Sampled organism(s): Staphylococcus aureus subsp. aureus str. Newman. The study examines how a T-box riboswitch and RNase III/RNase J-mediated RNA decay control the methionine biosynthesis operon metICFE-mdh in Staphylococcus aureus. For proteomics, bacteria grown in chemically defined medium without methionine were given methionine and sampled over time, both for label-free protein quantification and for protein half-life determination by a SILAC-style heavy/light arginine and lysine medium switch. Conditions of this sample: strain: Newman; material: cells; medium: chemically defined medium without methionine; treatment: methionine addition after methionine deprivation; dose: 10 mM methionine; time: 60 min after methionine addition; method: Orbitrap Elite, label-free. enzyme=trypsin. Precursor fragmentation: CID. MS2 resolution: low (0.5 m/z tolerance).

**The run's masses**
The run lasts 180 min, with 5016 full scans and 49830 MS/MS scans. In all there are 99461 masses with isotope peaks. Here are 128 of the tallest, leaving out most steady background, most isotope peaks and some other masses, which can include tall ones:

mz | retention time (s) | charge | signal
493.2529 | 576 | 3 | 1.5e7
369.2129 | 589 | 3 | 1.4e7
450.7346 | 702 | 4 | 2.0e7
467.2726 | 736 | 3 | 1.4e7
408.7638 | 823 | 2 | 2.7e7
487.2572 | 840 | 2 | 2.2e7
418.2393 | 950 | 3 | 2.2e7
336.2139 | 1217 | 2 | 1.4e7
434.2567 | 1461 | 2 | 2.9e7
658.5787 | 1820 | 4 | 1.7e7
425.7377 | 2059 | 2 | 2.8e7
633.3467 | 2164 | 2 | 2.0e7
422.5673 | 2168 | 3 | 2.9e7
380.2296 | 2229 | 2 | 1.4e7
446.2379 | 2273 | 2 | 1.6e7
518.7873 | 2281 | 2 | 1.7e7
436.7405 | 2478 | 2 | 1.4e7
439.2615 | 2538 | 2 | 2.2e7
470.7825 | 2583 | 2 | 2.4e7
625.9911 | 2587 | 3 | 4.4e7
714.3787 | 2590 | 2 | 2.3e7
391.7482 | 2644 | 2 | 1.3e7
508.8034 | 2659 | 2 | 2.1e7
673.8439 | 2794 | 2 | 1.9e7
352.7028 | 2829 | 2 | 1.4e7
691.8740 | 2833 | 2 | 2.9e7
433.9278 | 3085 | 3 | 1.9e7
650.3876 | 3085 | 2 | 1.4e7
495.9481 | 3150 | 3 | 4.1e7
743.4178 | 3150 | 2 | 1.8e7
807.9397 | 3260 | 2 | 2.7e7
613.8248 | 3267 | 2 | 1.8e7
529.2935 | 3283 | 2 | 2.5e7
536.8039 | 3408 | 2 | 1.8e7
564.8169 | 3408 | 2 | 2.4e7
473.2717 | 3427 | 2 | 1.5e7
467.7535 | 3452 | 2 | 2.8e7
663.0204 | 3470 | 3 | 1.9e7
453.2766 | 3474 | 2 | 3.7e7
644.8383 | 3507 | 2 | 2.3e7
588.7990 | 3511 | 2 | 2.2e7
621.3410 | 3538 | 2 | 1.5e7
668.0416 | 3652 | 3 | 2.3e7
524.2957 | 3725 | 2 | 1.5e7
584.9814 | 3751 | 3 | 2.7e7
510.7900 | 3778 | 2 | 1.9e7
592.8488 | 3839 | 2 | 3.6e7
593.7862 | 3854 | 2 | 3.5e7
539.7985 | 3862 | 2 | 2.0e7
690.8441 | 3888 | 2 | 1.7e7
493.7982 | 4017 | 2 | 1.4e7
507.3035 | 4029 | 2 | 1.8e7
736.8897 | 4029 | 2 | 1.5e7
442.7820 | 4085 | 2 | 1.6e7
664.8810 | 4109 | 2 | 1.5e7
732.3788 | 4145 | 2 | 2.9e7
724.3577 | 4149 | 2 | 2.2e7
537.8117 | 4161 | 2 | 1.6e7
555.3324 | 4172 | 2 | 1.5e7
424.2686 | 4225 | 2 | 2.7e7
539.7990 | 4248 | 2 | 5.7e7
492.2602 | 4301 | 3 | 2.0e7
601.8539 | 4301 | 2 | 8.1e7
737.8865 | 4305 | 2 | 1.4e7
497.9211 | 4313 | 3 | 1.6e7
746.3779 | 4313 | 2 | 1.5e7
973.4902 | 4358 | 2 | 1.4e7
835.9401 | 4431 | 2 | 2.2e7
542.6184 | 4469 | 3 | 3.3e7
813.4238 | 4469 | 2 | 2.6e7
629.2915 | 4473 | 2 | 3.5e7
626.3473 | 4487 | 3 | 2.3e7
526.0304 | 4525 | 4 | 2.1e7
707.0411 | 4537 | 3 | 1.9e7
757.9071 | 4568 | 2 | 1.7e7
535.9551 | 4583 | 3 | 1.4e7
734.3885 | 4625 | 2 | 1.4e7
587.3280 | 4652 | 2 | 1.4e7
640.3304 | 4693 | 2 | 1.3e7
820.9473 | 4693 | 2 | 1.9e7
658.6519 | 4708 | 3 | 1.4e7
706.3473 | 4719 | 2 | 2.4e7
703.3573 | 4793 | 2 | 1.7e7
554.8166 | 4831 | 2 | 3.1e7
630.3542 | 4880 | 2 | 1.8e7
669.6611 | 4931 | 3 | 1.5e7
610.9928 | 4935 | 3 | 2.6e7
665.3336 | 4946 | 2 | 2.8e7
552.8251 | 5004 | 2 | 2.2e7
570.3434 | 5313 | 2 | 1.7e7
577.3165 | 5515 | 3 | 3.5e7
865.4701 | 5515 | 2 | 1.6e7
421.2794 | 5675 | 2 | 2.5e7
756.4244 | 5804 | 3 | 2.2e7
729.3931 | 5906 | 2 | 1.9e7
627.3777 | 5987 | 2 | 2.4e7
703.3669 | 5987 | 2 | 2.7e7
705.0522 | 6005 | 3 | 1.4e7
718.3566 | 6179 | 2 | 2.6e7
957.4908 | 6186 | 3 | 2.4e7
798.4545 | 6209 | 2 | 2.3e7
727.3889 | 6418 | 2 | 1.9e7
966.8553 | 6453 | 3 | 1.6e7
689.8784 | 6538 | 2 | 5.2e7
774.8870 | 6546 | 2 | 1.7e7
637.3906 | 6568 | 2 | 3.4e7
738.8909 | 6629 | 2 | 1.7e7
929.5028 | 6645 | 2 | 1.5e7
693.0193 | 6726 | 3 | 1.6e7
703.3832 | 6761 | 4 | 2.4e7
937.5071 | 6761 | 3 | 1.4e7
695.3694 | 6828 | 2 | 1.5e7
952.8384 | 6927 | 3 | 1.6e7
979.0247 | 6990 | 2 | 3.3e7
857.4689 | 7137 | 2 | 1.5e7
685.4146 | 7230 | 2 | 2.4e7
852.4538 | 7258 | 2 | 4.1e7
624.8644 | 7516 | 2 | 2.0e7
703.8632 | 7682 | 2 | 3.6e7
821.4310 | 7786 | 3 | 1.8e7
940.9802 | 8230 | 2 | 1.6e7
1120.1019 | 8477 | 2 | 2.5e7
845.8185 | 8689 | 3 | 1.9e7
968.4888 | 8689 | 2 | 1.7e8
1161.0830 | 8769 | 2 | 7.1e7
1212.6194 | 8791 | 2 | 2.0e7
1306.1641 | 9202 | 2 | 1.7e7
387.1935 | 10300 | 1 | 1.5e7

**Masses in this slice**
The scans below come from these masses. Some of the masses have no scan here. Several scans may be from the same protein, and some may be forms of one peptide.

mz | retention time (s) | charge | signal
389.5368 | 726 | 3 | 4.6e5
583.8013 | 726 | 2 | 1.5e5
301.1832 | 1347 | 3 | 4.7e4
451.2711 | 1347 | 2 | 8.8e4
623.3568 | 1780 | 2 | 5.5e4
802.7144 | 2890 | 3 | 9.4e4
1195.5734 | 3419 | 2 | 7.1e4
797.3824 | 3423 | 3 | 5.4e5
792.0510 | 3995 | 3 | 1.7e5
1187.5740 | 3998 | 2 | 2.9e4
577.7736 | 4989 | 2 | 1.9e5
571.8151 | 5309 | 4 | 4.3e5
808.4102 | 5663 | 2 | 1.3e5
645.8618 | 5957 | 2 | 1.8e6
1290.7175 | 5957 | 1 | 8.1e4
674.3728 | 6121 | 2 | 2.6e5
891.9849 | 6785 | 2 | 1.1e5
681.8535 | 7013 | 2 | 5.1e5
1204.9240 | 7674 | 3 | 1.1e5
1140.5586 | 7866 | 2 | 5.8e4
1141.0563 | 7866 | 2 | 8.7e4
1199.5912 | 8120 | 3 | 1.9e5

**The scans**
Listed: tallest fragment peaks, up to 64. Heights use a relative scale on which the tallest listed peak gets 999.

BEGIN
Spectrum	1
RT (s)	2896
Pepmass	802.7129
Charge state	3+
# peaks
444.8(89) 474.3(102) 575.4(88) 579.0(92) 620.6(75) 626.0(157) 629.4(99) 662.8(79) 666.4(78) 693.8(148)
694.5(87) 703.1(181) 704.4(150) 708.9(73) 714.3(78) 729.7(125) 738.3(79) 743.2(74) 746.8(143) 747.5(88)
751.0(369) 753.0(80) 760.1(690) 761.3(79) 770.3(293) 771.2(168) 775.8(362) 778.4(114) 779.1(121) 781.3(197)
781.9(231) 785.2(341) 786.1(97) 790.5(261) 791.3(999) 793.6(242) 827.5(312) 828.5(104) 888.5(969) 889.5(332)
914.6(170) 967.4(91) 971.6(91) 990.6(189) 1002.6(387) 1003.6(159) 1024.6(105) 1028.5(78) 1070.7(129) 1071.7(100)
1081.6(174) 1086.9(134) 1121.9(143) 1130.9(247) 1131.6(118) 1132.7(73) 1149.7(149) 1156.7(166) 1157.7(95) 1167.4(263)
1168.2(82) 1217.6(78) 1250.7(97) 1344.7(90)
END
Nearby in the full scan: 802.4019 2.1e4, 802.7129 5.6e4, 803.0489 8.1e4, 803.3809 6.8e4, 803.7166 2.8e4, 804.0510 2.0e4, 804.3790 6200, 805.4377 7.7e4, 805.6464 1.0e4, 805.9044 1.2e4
Peptide matches:
* SM(+15.99)GATHIISGGQTM(+15.99)NPSTEDIVK, probability 99%
Peak identities: 444.8 [y8^2+]; 474.3 [y4]; 575.4 [y10^2+]; 579.0 [b12^2+]; 620.6 [b13-H2O^2+]; 626.0 [y11^2+]; 629.4 [b13^2+]; 703.1 [b14^2+]; 704.4 [y6]; 714.3 [b7]; 746.8 [y14^2+]; 751.0 [b15-H2O^2+]; 760.1 [b15^2+]; 790.5 [y15^2+]; 791.3 [y7]; 827.5 [b8]; 828.5 [b8 isotope]; 888.5 [y8]; 889.5 [y8 isotope]; 914.6 [b9]; 967.4 [b19^2+]; 971.6 [b10]; 1002.6 [y9]; 1003.6 [y9 isotope]; 1024.6 [b20^2+]; 1028.5 [b11]; 1086.9 [y21^2+]; 1130.9 [b22^2+]; 1149.7 [y10]; 1156.7 [b12]; 1157.7 [b12 isotope]; 1250.7 [y11]

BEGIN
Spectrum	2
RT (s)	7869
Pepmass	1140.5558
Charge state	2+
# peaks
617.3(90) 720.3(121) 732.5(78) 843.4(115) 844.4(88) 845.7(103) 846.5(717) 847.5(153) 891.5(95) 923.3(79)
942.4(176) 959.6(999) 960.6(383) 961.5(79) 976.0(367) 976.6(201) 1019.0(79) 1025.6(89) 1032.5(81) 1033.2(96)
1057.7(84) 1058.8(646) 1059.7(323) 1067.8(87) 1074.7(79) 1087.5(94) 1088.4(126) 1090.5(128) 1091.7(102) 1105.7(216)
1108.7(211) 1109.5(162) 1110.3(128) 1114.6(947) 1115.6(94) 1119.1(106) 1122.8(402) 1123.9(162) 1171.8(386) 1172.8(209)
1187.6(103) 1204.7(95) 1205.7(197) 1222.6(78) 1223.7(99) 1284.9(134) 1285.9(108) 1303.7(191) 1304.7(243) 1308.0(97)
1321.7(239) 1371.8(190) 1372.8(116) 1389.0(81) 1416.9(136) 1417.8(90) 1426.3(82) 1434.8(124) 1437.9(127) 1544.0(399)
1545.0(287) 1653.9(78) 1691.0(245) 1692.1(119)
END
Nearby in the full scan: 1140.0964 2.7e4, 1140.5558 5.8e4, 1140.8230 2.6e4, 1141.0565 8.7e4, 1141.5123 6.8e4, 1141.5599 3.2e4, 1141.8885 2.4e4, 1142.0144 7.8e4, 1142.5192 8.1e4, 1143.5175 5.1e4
Peptide matches:
* QDMSQFGDSLLVINDEEIVK, probability 99%
Peak identities: 617.3 [y5]; 720.3 [b6-NH3]; 732.5 [y6]; 846.5 [y7]; 847.5 [y7 isotope]; 891.5 [b8-H2O]; 959.6 [y8]; 960.6 [y8 isotope]; 1019.0 [y18^2+]; 1058.8 [y9]; 1059.7 [y9 isotope]; 1171.8 [y10]; 1172.8 [y10 isotope]; 1204.7 [b11-H2O]; 1205.7 [b11-NH3]; 1222.6 [b11]; 1284.9 [y11]; 1285.9 [y11 isotope]; 1303.7 [b12-H2O]; 1304.7 [b12-NH3]; 1321.7 [b12]; 1371.8 [y12]; 1372.8 [y12 isotope]; 1434.8 [b13]; 1544.0 [y14]; 1545.0 [y14 isotope]; 1691.0 [y15]; 1692.1 [y15 isotope]

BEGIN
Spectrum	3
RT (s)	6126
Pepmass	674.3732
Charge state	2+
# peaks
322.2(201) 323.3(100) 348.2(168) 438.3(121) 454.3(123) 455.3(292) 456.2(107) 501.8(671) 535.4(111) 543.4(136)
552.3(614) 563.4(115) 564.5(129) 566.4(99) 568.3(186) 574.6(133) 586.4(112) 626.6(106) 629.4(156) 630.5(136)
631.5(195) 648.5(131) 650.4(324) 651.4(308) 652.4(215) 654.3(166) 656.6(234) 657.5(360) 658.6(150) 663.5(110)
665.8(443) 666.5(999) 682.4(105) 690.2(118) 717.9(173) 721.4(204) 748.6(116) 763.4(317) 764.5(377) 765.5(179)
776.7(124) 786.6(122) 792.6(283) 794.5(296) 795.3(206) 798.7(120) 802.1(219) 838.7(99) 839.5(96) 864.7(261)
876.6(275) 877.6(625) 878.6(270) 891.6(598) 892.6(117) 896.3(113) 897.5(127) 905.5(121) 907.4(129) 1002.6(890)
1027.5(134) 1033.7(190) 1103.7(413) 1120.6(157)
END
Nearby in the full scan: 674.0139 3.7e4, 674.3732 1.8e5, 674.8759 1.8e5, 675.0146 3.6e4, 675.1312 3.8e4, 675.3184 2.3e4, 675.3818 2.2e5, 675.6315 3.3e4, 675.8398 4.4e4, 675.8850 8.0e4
Peptide matches: not identified

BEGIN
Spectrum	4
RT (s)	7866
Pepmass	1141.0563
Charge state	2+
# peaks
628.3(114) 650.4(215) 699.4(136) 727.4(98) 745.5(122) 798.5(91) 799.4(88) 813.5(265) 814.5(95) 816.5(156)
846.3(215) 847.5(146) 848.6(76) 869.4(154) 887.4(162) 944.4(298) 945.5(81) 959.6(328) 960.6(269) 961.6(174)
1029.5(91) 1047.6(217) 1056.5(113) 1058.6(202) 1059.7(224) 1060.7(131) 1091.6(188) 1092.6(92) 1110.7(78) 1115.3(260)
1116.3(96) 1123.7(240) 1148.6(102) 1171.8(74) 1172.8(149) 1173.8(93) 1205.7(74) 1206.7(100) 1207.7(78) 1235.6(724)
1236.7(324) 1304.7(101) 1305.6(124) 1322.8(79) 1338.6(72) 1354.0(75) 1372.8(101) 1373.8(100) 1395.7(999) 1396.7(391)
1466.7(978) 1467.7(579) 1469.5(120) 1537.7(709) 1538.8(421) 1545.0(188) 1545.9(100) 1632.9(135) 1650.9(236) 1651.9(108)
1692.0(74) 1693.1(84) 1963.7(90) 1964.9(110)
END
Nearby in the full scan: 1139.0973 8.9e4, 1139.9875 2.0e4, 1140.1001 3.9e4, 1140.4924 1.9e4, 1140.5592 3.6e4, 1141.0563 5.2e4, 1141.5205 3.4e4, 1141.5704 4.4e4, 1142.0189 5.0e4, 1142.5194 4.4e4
Peptide matches: unidentified

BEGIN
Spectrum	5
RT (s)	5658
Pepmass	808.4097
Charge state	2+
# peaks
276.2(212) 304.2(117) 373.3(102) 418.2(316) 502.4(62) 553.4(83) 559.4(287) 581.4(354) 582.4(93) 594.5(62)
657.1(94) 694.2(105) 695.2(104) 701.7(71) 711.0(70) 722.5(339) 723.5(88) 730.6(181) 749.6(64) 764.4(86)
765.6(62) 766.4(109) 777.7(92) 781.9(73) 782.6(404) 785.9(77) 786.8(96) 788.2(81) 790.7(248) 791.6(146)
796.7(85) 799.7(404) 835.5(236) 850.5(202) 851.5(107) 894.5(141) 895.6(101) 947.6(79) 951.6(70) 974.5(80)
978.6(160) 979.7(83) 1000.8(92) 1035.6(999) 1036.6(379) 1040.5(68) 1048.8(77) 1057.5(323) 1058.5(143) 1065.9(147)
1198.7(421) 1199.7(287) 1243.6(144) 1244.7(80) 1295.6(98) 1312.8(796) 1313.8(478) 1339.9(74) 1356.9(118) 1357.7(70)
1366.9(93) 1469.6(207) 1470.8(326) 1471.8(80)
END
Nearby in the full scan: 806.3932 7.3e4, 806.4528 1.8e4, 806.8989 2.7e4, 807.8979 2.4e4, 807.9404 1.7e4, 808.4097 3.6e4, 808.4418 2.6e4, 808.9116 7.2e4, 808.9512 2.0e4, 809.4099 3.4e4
Peptide matches:
* (+57.02)-VFNYGQQYGELIK, probability 85%
* none of these, probability 15%
Peak identities: 276.2 [a2]; 304.2 [b2]; 373.3 [y3]; 418.2 [b3]; 502.4 [y4]; 553.4 [a4]; 559.4 [y5]; 581.4 [b4]; 582.4 [b4 isotope]; 657.1 [y11^2+]; 722.5 [y6]; 723.5 [y6 isotope]; 730.6 [y12^2+]; 766.4 [b6]; 799.7 [precursor-H2O^2+]; 850.5 [y7]; 851.5 [y7 isotope]; 894.5 [b7]; 895.6 [b7 isotope]; 978.6 [y8]; 979.7 [y8 isotope]; 1035.6 [y9]; 1036.6 [y9 isotope]; 1040.5 [b8-NH3]; 1057.5 [b8]; 1058.5 [b8 isotope]; 1198.7 [y10]; 1199.7 [y10 isotope]; 1243.6 [b10]; 1244.7 [b10 isotope]; 1312.8 [y11]; 1313.8 [y11 isotope]; 1469.6 [b12]

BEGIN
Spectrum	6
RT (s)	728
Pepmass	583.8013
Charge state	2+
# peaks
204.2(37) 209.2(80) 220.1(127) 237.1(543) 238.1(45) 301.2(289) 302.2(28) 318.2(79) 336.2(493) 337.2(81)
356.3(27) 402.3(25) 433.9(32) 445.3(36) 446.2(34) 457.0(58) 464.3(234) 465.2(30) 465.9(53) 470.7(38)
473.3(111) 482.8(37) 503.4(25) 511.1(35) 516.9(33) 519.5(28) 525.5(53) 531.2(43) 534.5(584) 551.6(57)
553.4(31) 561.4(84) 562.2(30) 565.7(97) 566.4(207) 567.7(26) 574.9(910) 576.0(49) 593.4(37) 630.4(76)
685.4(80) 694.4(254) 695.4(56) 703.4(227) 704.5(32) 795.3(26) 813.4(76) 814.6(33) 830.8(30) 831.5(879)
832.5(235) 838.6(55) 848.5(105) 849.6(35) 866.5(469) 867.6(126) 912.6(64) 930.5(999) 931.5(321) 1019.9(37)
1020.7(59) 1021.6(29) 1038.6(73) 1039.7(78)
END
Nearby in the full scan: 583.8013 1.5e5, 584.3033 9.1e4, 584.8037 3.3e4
Peptide matches:
* VHVHTEYPGK, probability 99%
Peak identities: 204.2 [y2]; 209.2 [a2]; 220.1 [b2-NH3]; 237.1 [b2]; 301.2 [y3]; 318.2 [b3-H2O]; 336.2 [b3]; 445.3 [a4]; 464.3 [y4]; 465.2 [y4 isotope]; 473.3 [b4]; 534.5 [y9^2+]; 574.9 [precursor-H2O^2+]; 593.4 [y5]; 685.4 [b6-H2O]; 694.4 [y6]; 695.4 [y6 isotope]; 703.4 [b6]; 704.5 [b6 isotope]; 813.4 [y7-H2O]; 814.6 [y7-H2O isotope]; 831.5 [y7]; 832.5 [y7 isotope]; 848.5 [b7-H2O]; 849.6 [b7-H2O isotope]; 866.5 [b7]; 867.6 [b7 isotope]; 912.6 [y8-H2O]; 930.5 [y8]; 931.5 [y8 isotope]; 1020.7 [b9]; 1021.6 [b9 isotope]

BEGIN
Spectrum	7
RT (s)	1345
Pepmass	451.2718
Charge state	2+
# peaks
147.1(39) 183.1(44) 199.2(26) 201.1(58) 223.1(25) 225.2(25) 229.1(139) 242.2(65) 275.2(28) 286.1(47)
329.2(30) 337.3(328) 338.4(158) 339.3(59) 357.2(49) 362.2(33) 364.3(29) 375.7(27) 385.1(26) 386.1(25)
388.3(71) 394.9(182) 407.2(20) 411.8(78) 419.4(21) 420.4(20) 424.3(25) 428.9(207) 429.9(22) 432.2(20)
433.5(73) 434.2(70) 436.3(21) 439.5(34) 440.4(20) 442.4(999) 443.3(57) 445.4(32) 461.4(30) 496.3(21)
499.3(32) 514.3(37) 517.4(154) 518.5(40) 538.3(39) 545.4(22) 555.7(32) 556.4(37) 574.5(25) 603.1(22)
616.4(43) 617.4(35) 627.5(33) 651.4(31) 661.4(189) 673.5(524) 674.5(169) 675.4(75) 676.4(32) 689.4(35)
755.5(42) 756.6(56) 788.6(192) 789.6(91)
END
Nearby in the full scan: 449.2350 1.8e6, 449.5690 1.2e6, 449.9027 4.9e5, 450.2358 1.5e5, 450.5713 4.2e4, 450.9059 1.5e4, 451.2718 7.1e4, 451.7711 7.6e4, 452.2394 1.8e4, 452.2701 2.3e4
Peptide matches:
* IDGVEIKK, probability 99%
Peak identities: 147.1 [y1]; 201.1 [a2]; 229.1 [b2]; 275.2 [y2]; 286.1 [b3]; 337.3 [y6^2+]; 385.1 [b4]; 388.3 [y3]; 394.9 [y7^2+]; 442.4 [precursor-H2O^2+]; 496.3 [b5-H2O]; 499.3 [y4-H2O]; 514.3 [b5]; 517.4 [y4]; 518.5 [y4 isotope]; 616.4 [y5]; 627.5 [b6]; 673.5 [y6]; 674.5 [y6 isotope]; 755.5 [b7]; 788.6 [y7]; 789.6 [y7 isotope]

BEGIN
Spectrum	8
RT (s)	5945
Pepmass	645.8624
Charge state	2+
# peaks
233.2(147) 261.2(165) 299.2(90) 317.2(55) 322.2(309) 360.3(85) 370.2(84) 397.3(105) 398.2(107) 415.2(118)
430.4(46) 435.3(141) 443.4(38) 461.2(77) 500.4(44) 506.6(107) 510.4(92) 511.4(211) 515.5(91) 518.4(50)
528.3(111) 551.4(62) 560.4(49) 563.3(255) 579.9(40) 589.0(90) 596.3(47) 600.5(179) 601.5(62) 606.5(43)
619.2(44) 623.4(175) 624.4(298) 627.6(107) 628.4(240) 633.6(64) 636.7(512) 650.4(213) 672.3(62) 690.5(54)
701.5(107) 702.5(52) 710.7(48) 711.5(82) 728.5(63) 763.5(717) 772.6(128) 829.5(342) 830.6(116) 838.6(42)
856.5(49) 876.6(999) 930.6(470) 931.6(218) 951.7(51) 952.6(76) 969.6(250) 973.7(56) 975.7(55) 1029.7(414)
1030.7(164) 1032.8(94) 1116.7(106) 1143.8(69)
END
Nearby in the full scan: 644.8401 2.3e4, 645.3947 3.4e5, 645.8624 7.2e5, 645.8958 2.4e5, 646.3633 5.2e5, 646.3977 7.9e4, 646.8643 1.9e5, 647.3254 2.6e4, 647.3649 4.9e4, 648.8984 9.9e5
Peptide matches:
* GNSGVILSQLFR, probability 99%
Peak identities: 299.2 [b4-NH3]; 322.2 [y2]; 397.3 [b5-H2O]; 398.2 [b5-NH3]; 415.2 [b5]; 435.3 [y3]; 500.4 [a6]; 510.4 [b6-H2O]; 511.4 [b6-NH3]; 528.3 [b6]; 551.4 [y10-H2O^2+]; 560.4 [y10^2+]; 563.3 [y4]; 623.4 [b7-H2O]; 624.4 [b7-NH3]; 636.7 [precursor-H2O^2+]; 650.4 [y5]; 728.5 [b8]; 763.5 [y6]; 838.6 [b9-H2O]; 856.5 [b9]; 876.6 [y7]; 952.6 [b10-NH3]; 969.6 [b10]; 975.7 [y8]; 1032.8 [y9]; 1116.7 [b11]

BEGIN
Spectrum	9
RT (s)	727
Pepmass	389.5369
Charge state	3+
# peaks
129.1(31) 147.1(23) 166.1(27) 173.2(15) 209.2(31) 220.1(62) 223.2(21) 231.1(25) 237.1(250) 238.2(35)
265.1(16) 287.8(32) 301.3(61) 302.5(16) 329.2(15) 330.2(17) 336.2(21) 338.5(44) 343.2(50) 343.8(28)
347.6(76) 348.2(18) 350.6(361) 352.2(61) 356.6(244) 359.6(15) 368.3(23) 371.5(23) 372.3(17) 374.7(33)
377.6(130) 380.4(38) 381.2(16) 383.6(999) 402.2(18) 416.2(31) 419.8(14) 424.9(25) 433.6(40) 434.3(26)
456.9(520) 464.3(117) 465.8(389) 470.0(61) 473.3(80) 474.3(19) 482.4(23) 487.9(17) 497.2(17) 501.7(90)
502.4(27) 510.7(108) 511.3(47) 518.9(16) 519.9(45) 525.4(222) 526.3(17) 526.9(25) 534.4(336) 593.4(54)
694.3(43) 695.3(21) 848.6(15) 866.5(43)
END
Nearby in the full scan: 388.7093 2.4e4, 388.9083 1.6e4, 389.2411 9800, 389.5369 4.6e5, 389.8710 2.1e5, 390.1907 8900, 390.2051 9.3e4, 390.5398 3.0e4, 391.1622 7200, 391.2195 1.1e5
The same neutral mass as scan 6, at another charge and at about the same time. The peaks in common include that scan's b3, b4, b7, y3, y4, y5, y6 and y9^2+.
Peptide matches:
* VHVHTEYPGK, probability 99%
Peak identities: 129.1 [y1-H2O]; 147.1 [y1]; 209.2 [a2]; 237.1 [b2]; 287.8 [b5^2+]; 301.3 [y3]; 336.2 [b3]; 347.6 [y6^2+]; 352.2 [b6^2+]; 356.6 [y9^3+]; 383.6 [precursor-H2O^3+]; 416.2 [y7^2+]; 456.9 [y8-H2O^2+]; 464.3 [y4]; 465.8 [y8^2+]; 473.3 [b4]; 474.3 [b4 isotope]; 482.4 [b8^2+]; 501.7 [b9-H2O^2+]; 510.7 [b9^2+]; 525.4 [y9-H2O^2+]; 534.4 [y9^2+]; 593.4 [y5]; 694.3 [y6]; 695.3 [y6 isotope]; 866.5 [b7]

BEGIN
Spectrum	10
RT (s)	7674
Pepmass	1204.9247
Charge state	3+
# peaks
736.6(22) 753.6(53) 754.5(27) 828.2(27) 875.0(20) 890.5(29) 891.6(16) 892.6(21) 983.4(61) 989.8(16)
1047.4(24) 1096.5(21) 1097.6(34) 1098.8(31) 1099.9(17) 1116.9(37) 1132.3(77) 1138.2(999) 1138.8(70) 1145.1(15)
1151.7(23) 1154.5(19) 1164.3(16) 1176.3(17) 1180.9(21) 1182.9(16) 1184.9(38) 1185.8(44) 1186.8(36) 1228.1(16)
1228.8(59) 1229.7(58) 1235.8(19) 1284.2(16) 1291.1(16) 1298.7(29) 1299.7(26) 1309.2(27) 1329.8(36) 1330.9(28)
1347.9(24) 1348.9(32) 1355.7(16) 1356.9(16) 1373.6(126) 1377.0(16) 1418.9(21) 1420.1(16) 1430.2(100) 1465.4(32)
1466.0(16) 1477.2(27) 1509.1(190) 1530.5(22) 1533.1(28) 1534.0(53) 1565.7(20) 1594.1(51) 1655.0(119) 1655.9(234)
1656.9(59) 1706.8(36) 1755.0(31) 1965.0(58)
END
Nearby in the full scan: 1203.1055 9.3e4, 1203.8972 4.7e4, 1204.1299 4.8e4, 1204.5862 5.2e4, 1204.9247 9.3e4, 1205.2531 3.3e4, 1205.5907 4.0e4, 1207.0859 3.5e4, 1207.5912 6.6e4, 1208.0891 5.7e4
Peptide matches:
* SIPQGISALFQYDVDATLEEN(+0.98)KAQM(+15.99)ADSVNNVK, probability 40%
* SIPQGISALFQYDVDATLEENKAQM(+15.99)ADSVN(+0.98)NVK, probability 15%
* SIPQGISALFQYDVDATLEENKAQM(+15.99)ADSVNN(+0.98)VK, probability 15%
* SIPQGISALFQYDVDATLEENKAQ(+0.98)M(+15.99)ADSVNNVK, probability 10%
* none of these, probability 20%
Peak identities for the first candidate: 1047.4 [y19^2+]; 1138.2 [b21-H2O^2+ or y31^3+]; 1373.6 [y24^2+]; 1430.2 [y25^2+]; 1477.2 [b27^2+]; 1509.1 [y27^2+]; 1706.8 [y31^2+]

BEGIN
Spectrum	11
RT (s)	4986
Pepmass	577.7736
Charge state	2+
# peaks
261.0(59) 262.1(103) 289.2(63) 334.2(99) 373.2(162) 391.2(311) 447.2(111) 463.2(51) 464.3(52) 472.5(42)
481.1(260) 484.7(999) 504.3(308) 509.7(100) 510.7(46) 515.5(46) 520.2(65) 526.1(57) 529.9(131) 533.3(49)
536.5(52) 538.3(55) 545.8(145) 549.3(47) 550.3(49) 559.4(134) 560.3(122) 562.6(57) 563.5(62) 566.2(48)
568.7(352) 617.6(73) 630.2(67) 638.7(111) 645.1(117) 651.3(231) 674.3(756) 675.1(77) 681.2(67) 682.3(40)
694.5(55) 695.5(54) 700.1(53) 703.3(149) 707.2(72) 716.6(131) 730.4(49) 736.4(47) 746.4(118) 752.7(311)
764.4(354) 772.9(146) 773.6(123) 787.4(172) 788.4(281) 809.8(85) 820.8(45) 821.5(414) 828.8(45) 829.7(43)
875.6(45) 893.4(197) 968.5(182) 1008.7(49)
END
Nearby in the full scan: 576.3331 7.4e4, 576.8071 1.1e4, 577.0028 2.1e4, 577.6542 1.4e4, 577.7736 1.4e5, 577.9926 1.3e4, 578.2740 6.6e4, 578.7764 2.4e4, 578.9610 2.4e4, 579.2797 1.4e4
Peptide matches:
* DAFM(+15.99)GLIEDK, probability 99%
Peak identities: 262.1 [y2]; 334.2 [b3]; 373.2 [y3-H2O]; 391.2 [y3]; 463.2 [b4-H2O]; 481.1 [b4]; 484.7 [y8^2+]; 504.3 [y4]; 520.2 [b5-H2O]; 538.3 [b5]; 568.7 [precursor-H2O^2+]; 651.3 [b6]; 674.3 [y6]; 736.4 [a7]; 746.4 [b7-H2O]; 764.4 [b7]; 821.5 [y7]; 893.4 [b8]; 968.5 [y8]

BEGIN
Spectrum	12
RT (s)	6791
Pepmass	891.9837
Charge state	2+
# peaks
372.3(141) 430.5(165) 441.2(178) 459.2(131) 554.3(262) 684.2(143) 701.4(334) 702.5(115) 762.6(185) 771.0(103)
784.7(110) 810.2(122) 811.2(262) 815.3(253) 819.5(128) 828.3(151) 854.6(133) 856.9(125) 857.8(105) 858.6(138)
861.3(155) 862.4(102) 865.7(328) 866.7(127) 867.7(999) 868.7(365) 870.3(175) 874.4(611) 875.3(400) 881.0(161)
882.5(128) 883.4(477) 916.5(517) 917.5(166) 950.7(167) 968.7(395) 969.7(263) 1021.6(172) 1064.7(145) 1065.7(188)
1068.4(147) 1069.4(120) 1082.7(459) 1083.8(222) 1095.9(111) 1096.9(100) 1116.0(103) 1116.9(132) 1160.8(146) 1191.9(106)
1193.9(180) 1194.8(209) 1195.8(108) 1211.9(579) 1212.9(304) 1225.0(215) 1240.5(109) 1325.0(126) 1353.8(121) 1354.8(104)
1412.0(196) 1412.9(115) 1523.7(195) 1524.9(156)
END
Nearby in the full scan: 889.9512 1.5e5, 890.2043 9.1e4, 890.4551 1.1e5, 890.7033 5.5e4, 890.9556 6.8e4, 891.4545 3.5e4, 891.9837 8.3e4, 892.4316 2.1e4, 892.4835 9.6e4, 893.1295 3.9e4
Peptide matches:
* (+57.02)-ANESLENTPNLLAVLK, probability 70%
* none of these, probability 30%
Peak identities: 372.3 [b3]; 430.5 [y4]; 441.2 [b4-H2O]; 459.2 [b4]; 554.3 [b5-H2O]; 701.4 [b6]; 702.5 [b6 isotope]; 771.0 [y14^2+]; 815.3 [b7]; 828.3 [y15^2+]; 867.7 [y8]; 868.7 [y8 isotope]; 883.4 [precursor-H2O^2+]; 916.5 [b8]; 917.5 [b8 isotope]; 950.7 [y9-H2O]; 968.7 [y9]; 969.7 [y9 isotope]; 1064.7 [y10-H2O]; 1065.7 [y10-NH3]; 1082.7 [y10]; 1083.8 [y10 isotope]; 1194.8 [y11-NH3]; 1195.8 [y11-NH3 isotope]; 1211.9 [y11]; 1212.9 [y11 isotope]; 1325.0 [y12]; 1353.8 [b12]; 1354.8 [b12 isotope]; 1412.0 [y13]; 1412.9 [y13 isotope]

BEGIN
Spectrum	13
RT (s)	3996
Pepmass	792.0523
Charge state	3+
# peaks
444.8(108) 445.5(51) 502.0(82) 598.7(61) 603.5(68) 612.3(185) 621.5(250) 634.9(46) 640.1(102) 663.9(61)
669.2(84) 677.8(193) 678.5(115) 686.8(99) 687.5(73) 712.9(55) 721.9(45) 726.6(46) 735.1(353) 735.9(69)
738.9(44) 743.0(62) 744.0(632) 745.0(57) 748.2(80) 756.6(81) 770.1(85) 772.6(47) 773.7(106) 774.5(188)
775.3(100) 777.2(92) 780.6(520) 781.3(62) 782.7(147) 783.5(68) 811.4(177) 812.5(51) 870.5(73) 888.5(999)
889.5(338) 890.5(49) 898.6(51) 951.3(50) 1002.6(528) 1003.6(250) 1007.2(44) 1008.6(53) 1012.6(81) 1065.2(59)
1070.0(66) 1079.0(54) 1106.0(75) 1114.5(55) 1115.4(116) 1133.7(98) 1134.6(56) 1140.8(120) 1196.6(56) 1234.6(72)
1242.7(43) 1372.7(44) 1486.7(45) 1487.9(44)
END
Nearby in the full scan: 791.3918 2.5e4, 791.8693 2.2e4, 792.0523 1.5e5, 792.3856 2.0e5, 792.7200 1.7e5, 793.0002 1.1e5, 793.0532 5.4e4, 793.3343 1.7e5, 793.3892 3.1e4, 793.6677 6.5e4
Compared with scan 1, the neutral mass is about 31.98 Da lighter. The peaks in common include that scan's y8, y8^2+ and y9. Shifted by that mass, divided by the ion's charge: scan 1's b14^2+ to 686.8, b15^2+ to 744.0, b20^2+ to 1008.6, b22^2+ to 1114.5.
Peptide matches:
* SMGATHIISGGQTMNPSTEDIVK, probability 99%
Peak identities: 444.8 [y8^2+]; 502.0 [y9^2+]; 603.5 [y5]; 612.3 [b13-H2O^2+]; 621.5 [b13^2+]; 677.8 [b14-H2O^2+]; 686.8 [b14^2+]; 735.1 [b15-H2O^2+]; 738.9 [y14^2+]; 744.0 [b15^2+]; 782.7 [y15^2+]; 811.4 [b8]; 812.5 [b8 isotope]; 888.5 [y8]; 889.5 [y8 isotope]; 898.6 [b9]; 1002.6 [y9]; 1003.6 [y9 isotope]; 1008.6 [b20^2+]; 1012.6 [b11]; 1065.2 [b21^2+]; 1114.5 [b22^2+]; 1133.7 [y10]; 1134.6 [y10 isotope]; 1234.6 [y11]; 1372.7 [b14]; 1486.7 [b15]; 1487.9 [b15 isotope]

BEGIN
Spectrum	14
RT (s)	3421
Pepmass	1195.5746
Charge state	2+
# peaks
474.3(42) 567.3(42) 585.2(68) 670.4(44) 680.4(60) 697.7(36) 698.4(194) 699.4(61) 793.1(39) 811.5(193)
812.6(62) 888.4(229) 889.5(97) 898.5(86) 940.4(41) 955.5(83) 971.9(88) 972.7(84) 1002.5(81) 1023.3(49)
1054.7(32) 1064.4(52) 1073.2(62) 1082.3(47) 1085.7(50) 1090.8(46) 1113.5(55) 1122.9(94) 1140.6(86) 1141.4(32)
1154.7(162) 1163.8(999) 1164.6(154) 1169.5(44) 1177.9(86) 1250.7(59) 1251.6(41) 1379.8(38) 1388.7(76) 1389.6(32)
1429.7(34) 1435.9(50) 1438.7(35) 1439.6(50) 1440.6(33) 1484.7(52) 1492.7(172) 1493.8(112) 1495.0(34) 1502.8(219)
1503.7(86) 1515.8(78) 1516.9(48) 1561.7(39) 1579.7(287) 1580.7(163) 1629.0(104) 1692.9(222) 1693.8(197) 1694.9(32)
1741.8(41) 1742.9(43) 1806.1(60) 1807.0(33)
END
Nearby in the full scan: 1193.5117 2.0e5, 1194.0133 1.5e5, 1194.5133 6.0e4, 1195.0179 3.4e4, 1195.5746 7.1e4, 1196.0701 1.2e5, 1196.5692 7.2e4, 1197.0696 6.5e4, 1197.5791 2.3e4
Against scan 1, the neutral mass is about 15.98 Da lighter. Recurring here: scan 1's y4, y8, y9 and y11. Shifted by that mass: scan 1's b7 to 698.4, b8 to 811.5, b9 to 898.5, b10 to 955.5, b12 to 1140.6.
Peptide matches:
* SMGATHIISGGQTM(+15.99)NPSTEDIVK, probability 99%
Peak identities: 474.3 [y4]; 567.3 [b6-H2O]; 585.2 [b6]; 670.4 [a7]; 680.4 [b7-H2O]; 698.4 [b7]; 699.4 [b7 isotope]; 811.5 [b8]; 812.6 [b8 isotope]; 888.4 [y8]; 889.5 [y8 isotope]; 898.5 [b9]; 955.5 [b10]; 971.9 [y18^2+]; 1002.5 [y9]; 1140.6 [b12]; 1141.4 [b12 isotope]; 1250.7 [y11]; 1251.6 [y11 isotope]; 1388.7 [b14]; 1389.6 [b14 isotope]; 1484.7 [b15-H2O]; 1492.7 [y14]; 1493.8 [y14 isotope]; 1502.8 [b15]; 1503.7 [b15 isotope]; 1561.7 [y15-H2O]; 1579.7 [y15]; 1580.7 [y15 isotope]; 1692.9 [y16]; 1693.8 [y16 isotope]; 1806.1 [y17]; 1807.0 [y17 isotope]

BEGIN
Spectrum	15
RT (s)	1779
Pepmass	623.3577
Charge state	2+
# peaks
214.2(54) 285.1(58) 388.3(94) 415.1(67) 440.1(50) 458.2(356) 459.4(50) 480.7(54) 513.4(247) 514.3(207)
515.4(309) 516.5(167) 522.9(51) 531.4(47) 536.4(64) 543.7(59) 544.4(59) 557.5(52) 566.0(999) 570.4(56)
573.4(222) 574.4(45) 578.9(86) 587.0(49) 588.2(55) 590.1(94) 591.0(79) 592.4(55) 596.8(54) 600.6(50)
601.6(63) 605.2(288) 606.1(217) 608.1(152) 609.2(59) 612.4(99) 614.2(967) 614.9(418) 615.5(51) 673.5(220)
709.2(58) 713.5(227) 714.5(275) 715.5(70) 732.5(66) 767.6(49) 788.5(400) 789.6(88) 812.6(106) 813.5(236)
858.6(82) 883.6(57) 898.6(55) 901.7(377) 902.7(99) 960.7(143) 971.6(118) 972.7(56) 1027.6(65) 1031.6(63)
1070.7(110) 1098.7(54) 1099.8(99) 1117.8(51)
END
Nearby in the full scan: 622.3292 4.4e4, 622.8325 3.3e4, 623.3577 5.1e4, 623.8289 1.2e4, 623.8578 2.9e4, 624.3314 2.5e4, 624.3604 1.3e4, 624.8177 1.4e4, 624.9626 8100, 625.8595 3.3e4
Compared with scan 7, the neutral mass is about 344.17 Da heavier. Recurring here: that scan's y3, y6 and y7. Moved by the same mass: scan 7's b2 to 573.4 (b5 here), b5 to 858.6 (b8 here), b6 to 971.6 (b9 here), b7 to 1099.8 (b10 here).
Peptide matches:
* DTKIDGVEIKK, probability 99%
Peak identities: 388.3 [y3]; 458.2 [b4]; 459.4 [b4 isotope]; 515.4 [y9^2+]; 566.0 [y10^2+]; 573.4 [b5]; 574.4 [b5 isotope]; 612.4 [b6-H2O]; 614.2 [precursor-H2O^2+]; 673.5 [y6]; 788.5 [y7]; 789.6 [y7 isotope]; 858.6 [b8]; 883.6 [y8-H2O]; 901.7 [y8]; 902.7 [y8 isotope]; 971.6 [b9]; 972.7 [b9 isotope]; 1099.8 [b10]

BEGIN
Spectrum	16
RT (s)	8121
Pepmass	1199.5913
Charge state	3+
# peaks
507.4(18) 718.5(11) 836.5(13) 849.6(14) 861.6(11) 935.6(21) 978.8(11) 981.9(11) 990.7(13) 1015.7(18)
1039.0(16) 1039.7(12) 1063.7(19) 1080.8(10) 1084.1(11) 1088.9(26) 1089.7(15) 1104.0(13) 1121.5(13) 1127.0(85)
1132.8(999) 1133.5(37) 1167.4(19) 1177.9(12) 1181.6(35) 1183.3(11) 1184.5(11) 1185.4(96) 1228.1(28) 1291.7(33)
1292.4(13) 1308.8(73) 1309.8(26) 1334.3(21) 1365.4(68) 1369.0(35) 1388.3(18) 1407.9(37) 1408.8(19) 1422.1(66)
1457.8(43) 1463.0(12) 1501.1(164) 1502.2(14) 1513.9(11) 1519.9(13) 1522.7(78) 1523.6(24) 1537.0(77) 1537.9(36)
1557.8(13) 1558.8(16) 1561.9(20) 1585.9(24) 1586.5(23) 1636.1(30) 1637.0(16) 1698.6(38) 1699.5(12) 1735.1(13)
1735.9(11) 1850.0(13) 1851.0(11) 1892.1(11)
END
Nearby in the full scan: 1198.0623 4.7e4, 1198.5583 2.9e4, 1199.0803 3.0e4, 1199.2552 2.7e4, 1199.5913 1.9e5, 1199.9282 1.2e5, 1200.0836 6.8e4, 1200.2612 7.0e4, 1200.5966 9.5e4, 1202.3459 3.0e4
Peptide matches:
* SIPQGISALFQYDVDATLEENKAQMADSVN(+0.98)NVK, probability 45%
* SIPQGISALFQYDVDATLEENKAQMADSVNN(+0.98)VK, probability 40%
* none of these, probability 15%
Same sequence; the site is what is uncertain.
Peak identities for the first candidate: 1088.9 [y20^2+]; 1127.0 [y31-H2O^3+]; 1132.8 [y31^3+]; 1228.1 [y22^2+]; 1365.4 [y24^2+]; 1422.1 [y25^2+]; 1457.8 [y26^2+]; 1501.1 [y27^2+]; 1586.5 [y29^2+]; 1698.6 [y31^2+]

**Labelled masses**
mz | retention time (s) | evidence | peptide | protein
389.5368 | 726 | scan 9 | VHVHTEYPGK | SAV1226
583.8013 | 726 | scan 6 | VHVHTEYPGK | SAV1226
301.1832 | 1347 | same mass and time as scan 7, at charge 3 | IDGVEIKK | SAV1226
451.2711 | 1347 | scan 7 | IDGVEIKK | SAV1226
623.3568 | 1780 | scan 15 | DTKIDGVEIKK | SAV1226
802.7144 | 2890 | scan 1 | SM(+15.99)GATHIISGGQTM(+15.99)NPSTEDIVK | SAV1226
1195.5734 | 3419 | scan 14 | SMGATHIISGGQTM(+15.99)NPSTEDIVK | SAV1226
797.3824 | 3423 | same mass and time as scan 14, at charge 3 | SMGATHIISGGQTM(+15.99)NPSTEDIVK | SAV1226
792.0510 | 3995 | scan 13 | SMGATHIISGGQTMNPSTEDIVK | SAV1226
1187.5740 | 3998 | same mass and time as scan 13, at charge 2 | SMGATHIISGGQTMNPSTEDIVK | SAV1226
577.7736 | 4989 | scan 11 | DAFM(+15.99)GLIEDK | SAV1226
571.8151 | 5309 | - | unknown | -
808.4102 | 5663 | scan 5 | (+57.02)-VFNYGQQYGELIK | SAV1226
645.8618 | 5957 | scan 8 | GNSGVILSQLFR | SAV1226
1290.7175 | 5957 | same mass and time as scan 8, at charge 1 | GNSGVILSQLFR | SAV1226
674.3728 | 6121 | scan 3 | unknown | -
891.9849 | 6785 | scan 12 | (+57.02)-ANESLENTPNLLAVLK (uncertain) | SAV1226, if the peptide is right
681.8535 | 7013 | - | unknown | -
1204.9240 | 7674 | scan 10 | SIPQGISALFQYDVDATLEEN(+0.98)KAQM(+15.99)ADSVNNVK (uncertain) | SAV1226
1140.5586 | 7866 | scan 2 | QDMSQFGDSLLVINDEEIVK | SAV1226
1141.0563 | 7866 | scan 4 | unknown | -
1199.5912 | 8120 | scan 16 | SIPQGISALFQYDVDATLEENKAQMADSVN(+0.98)NVK (site uncertain) | SAV1226

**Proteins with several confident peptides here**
- Scans 1, 2, 5, 6, 7, 8, 9, 10, 11, 13, 14, 15 and 16: 9 peptides of Uncharacterized protein SAV1226 (SAV1226, Q99UP2). These scans cover residues 81-92, 261-303, 350-372, 413-445 and 455-475 of its 548 residues. Scan 12 may belong here too.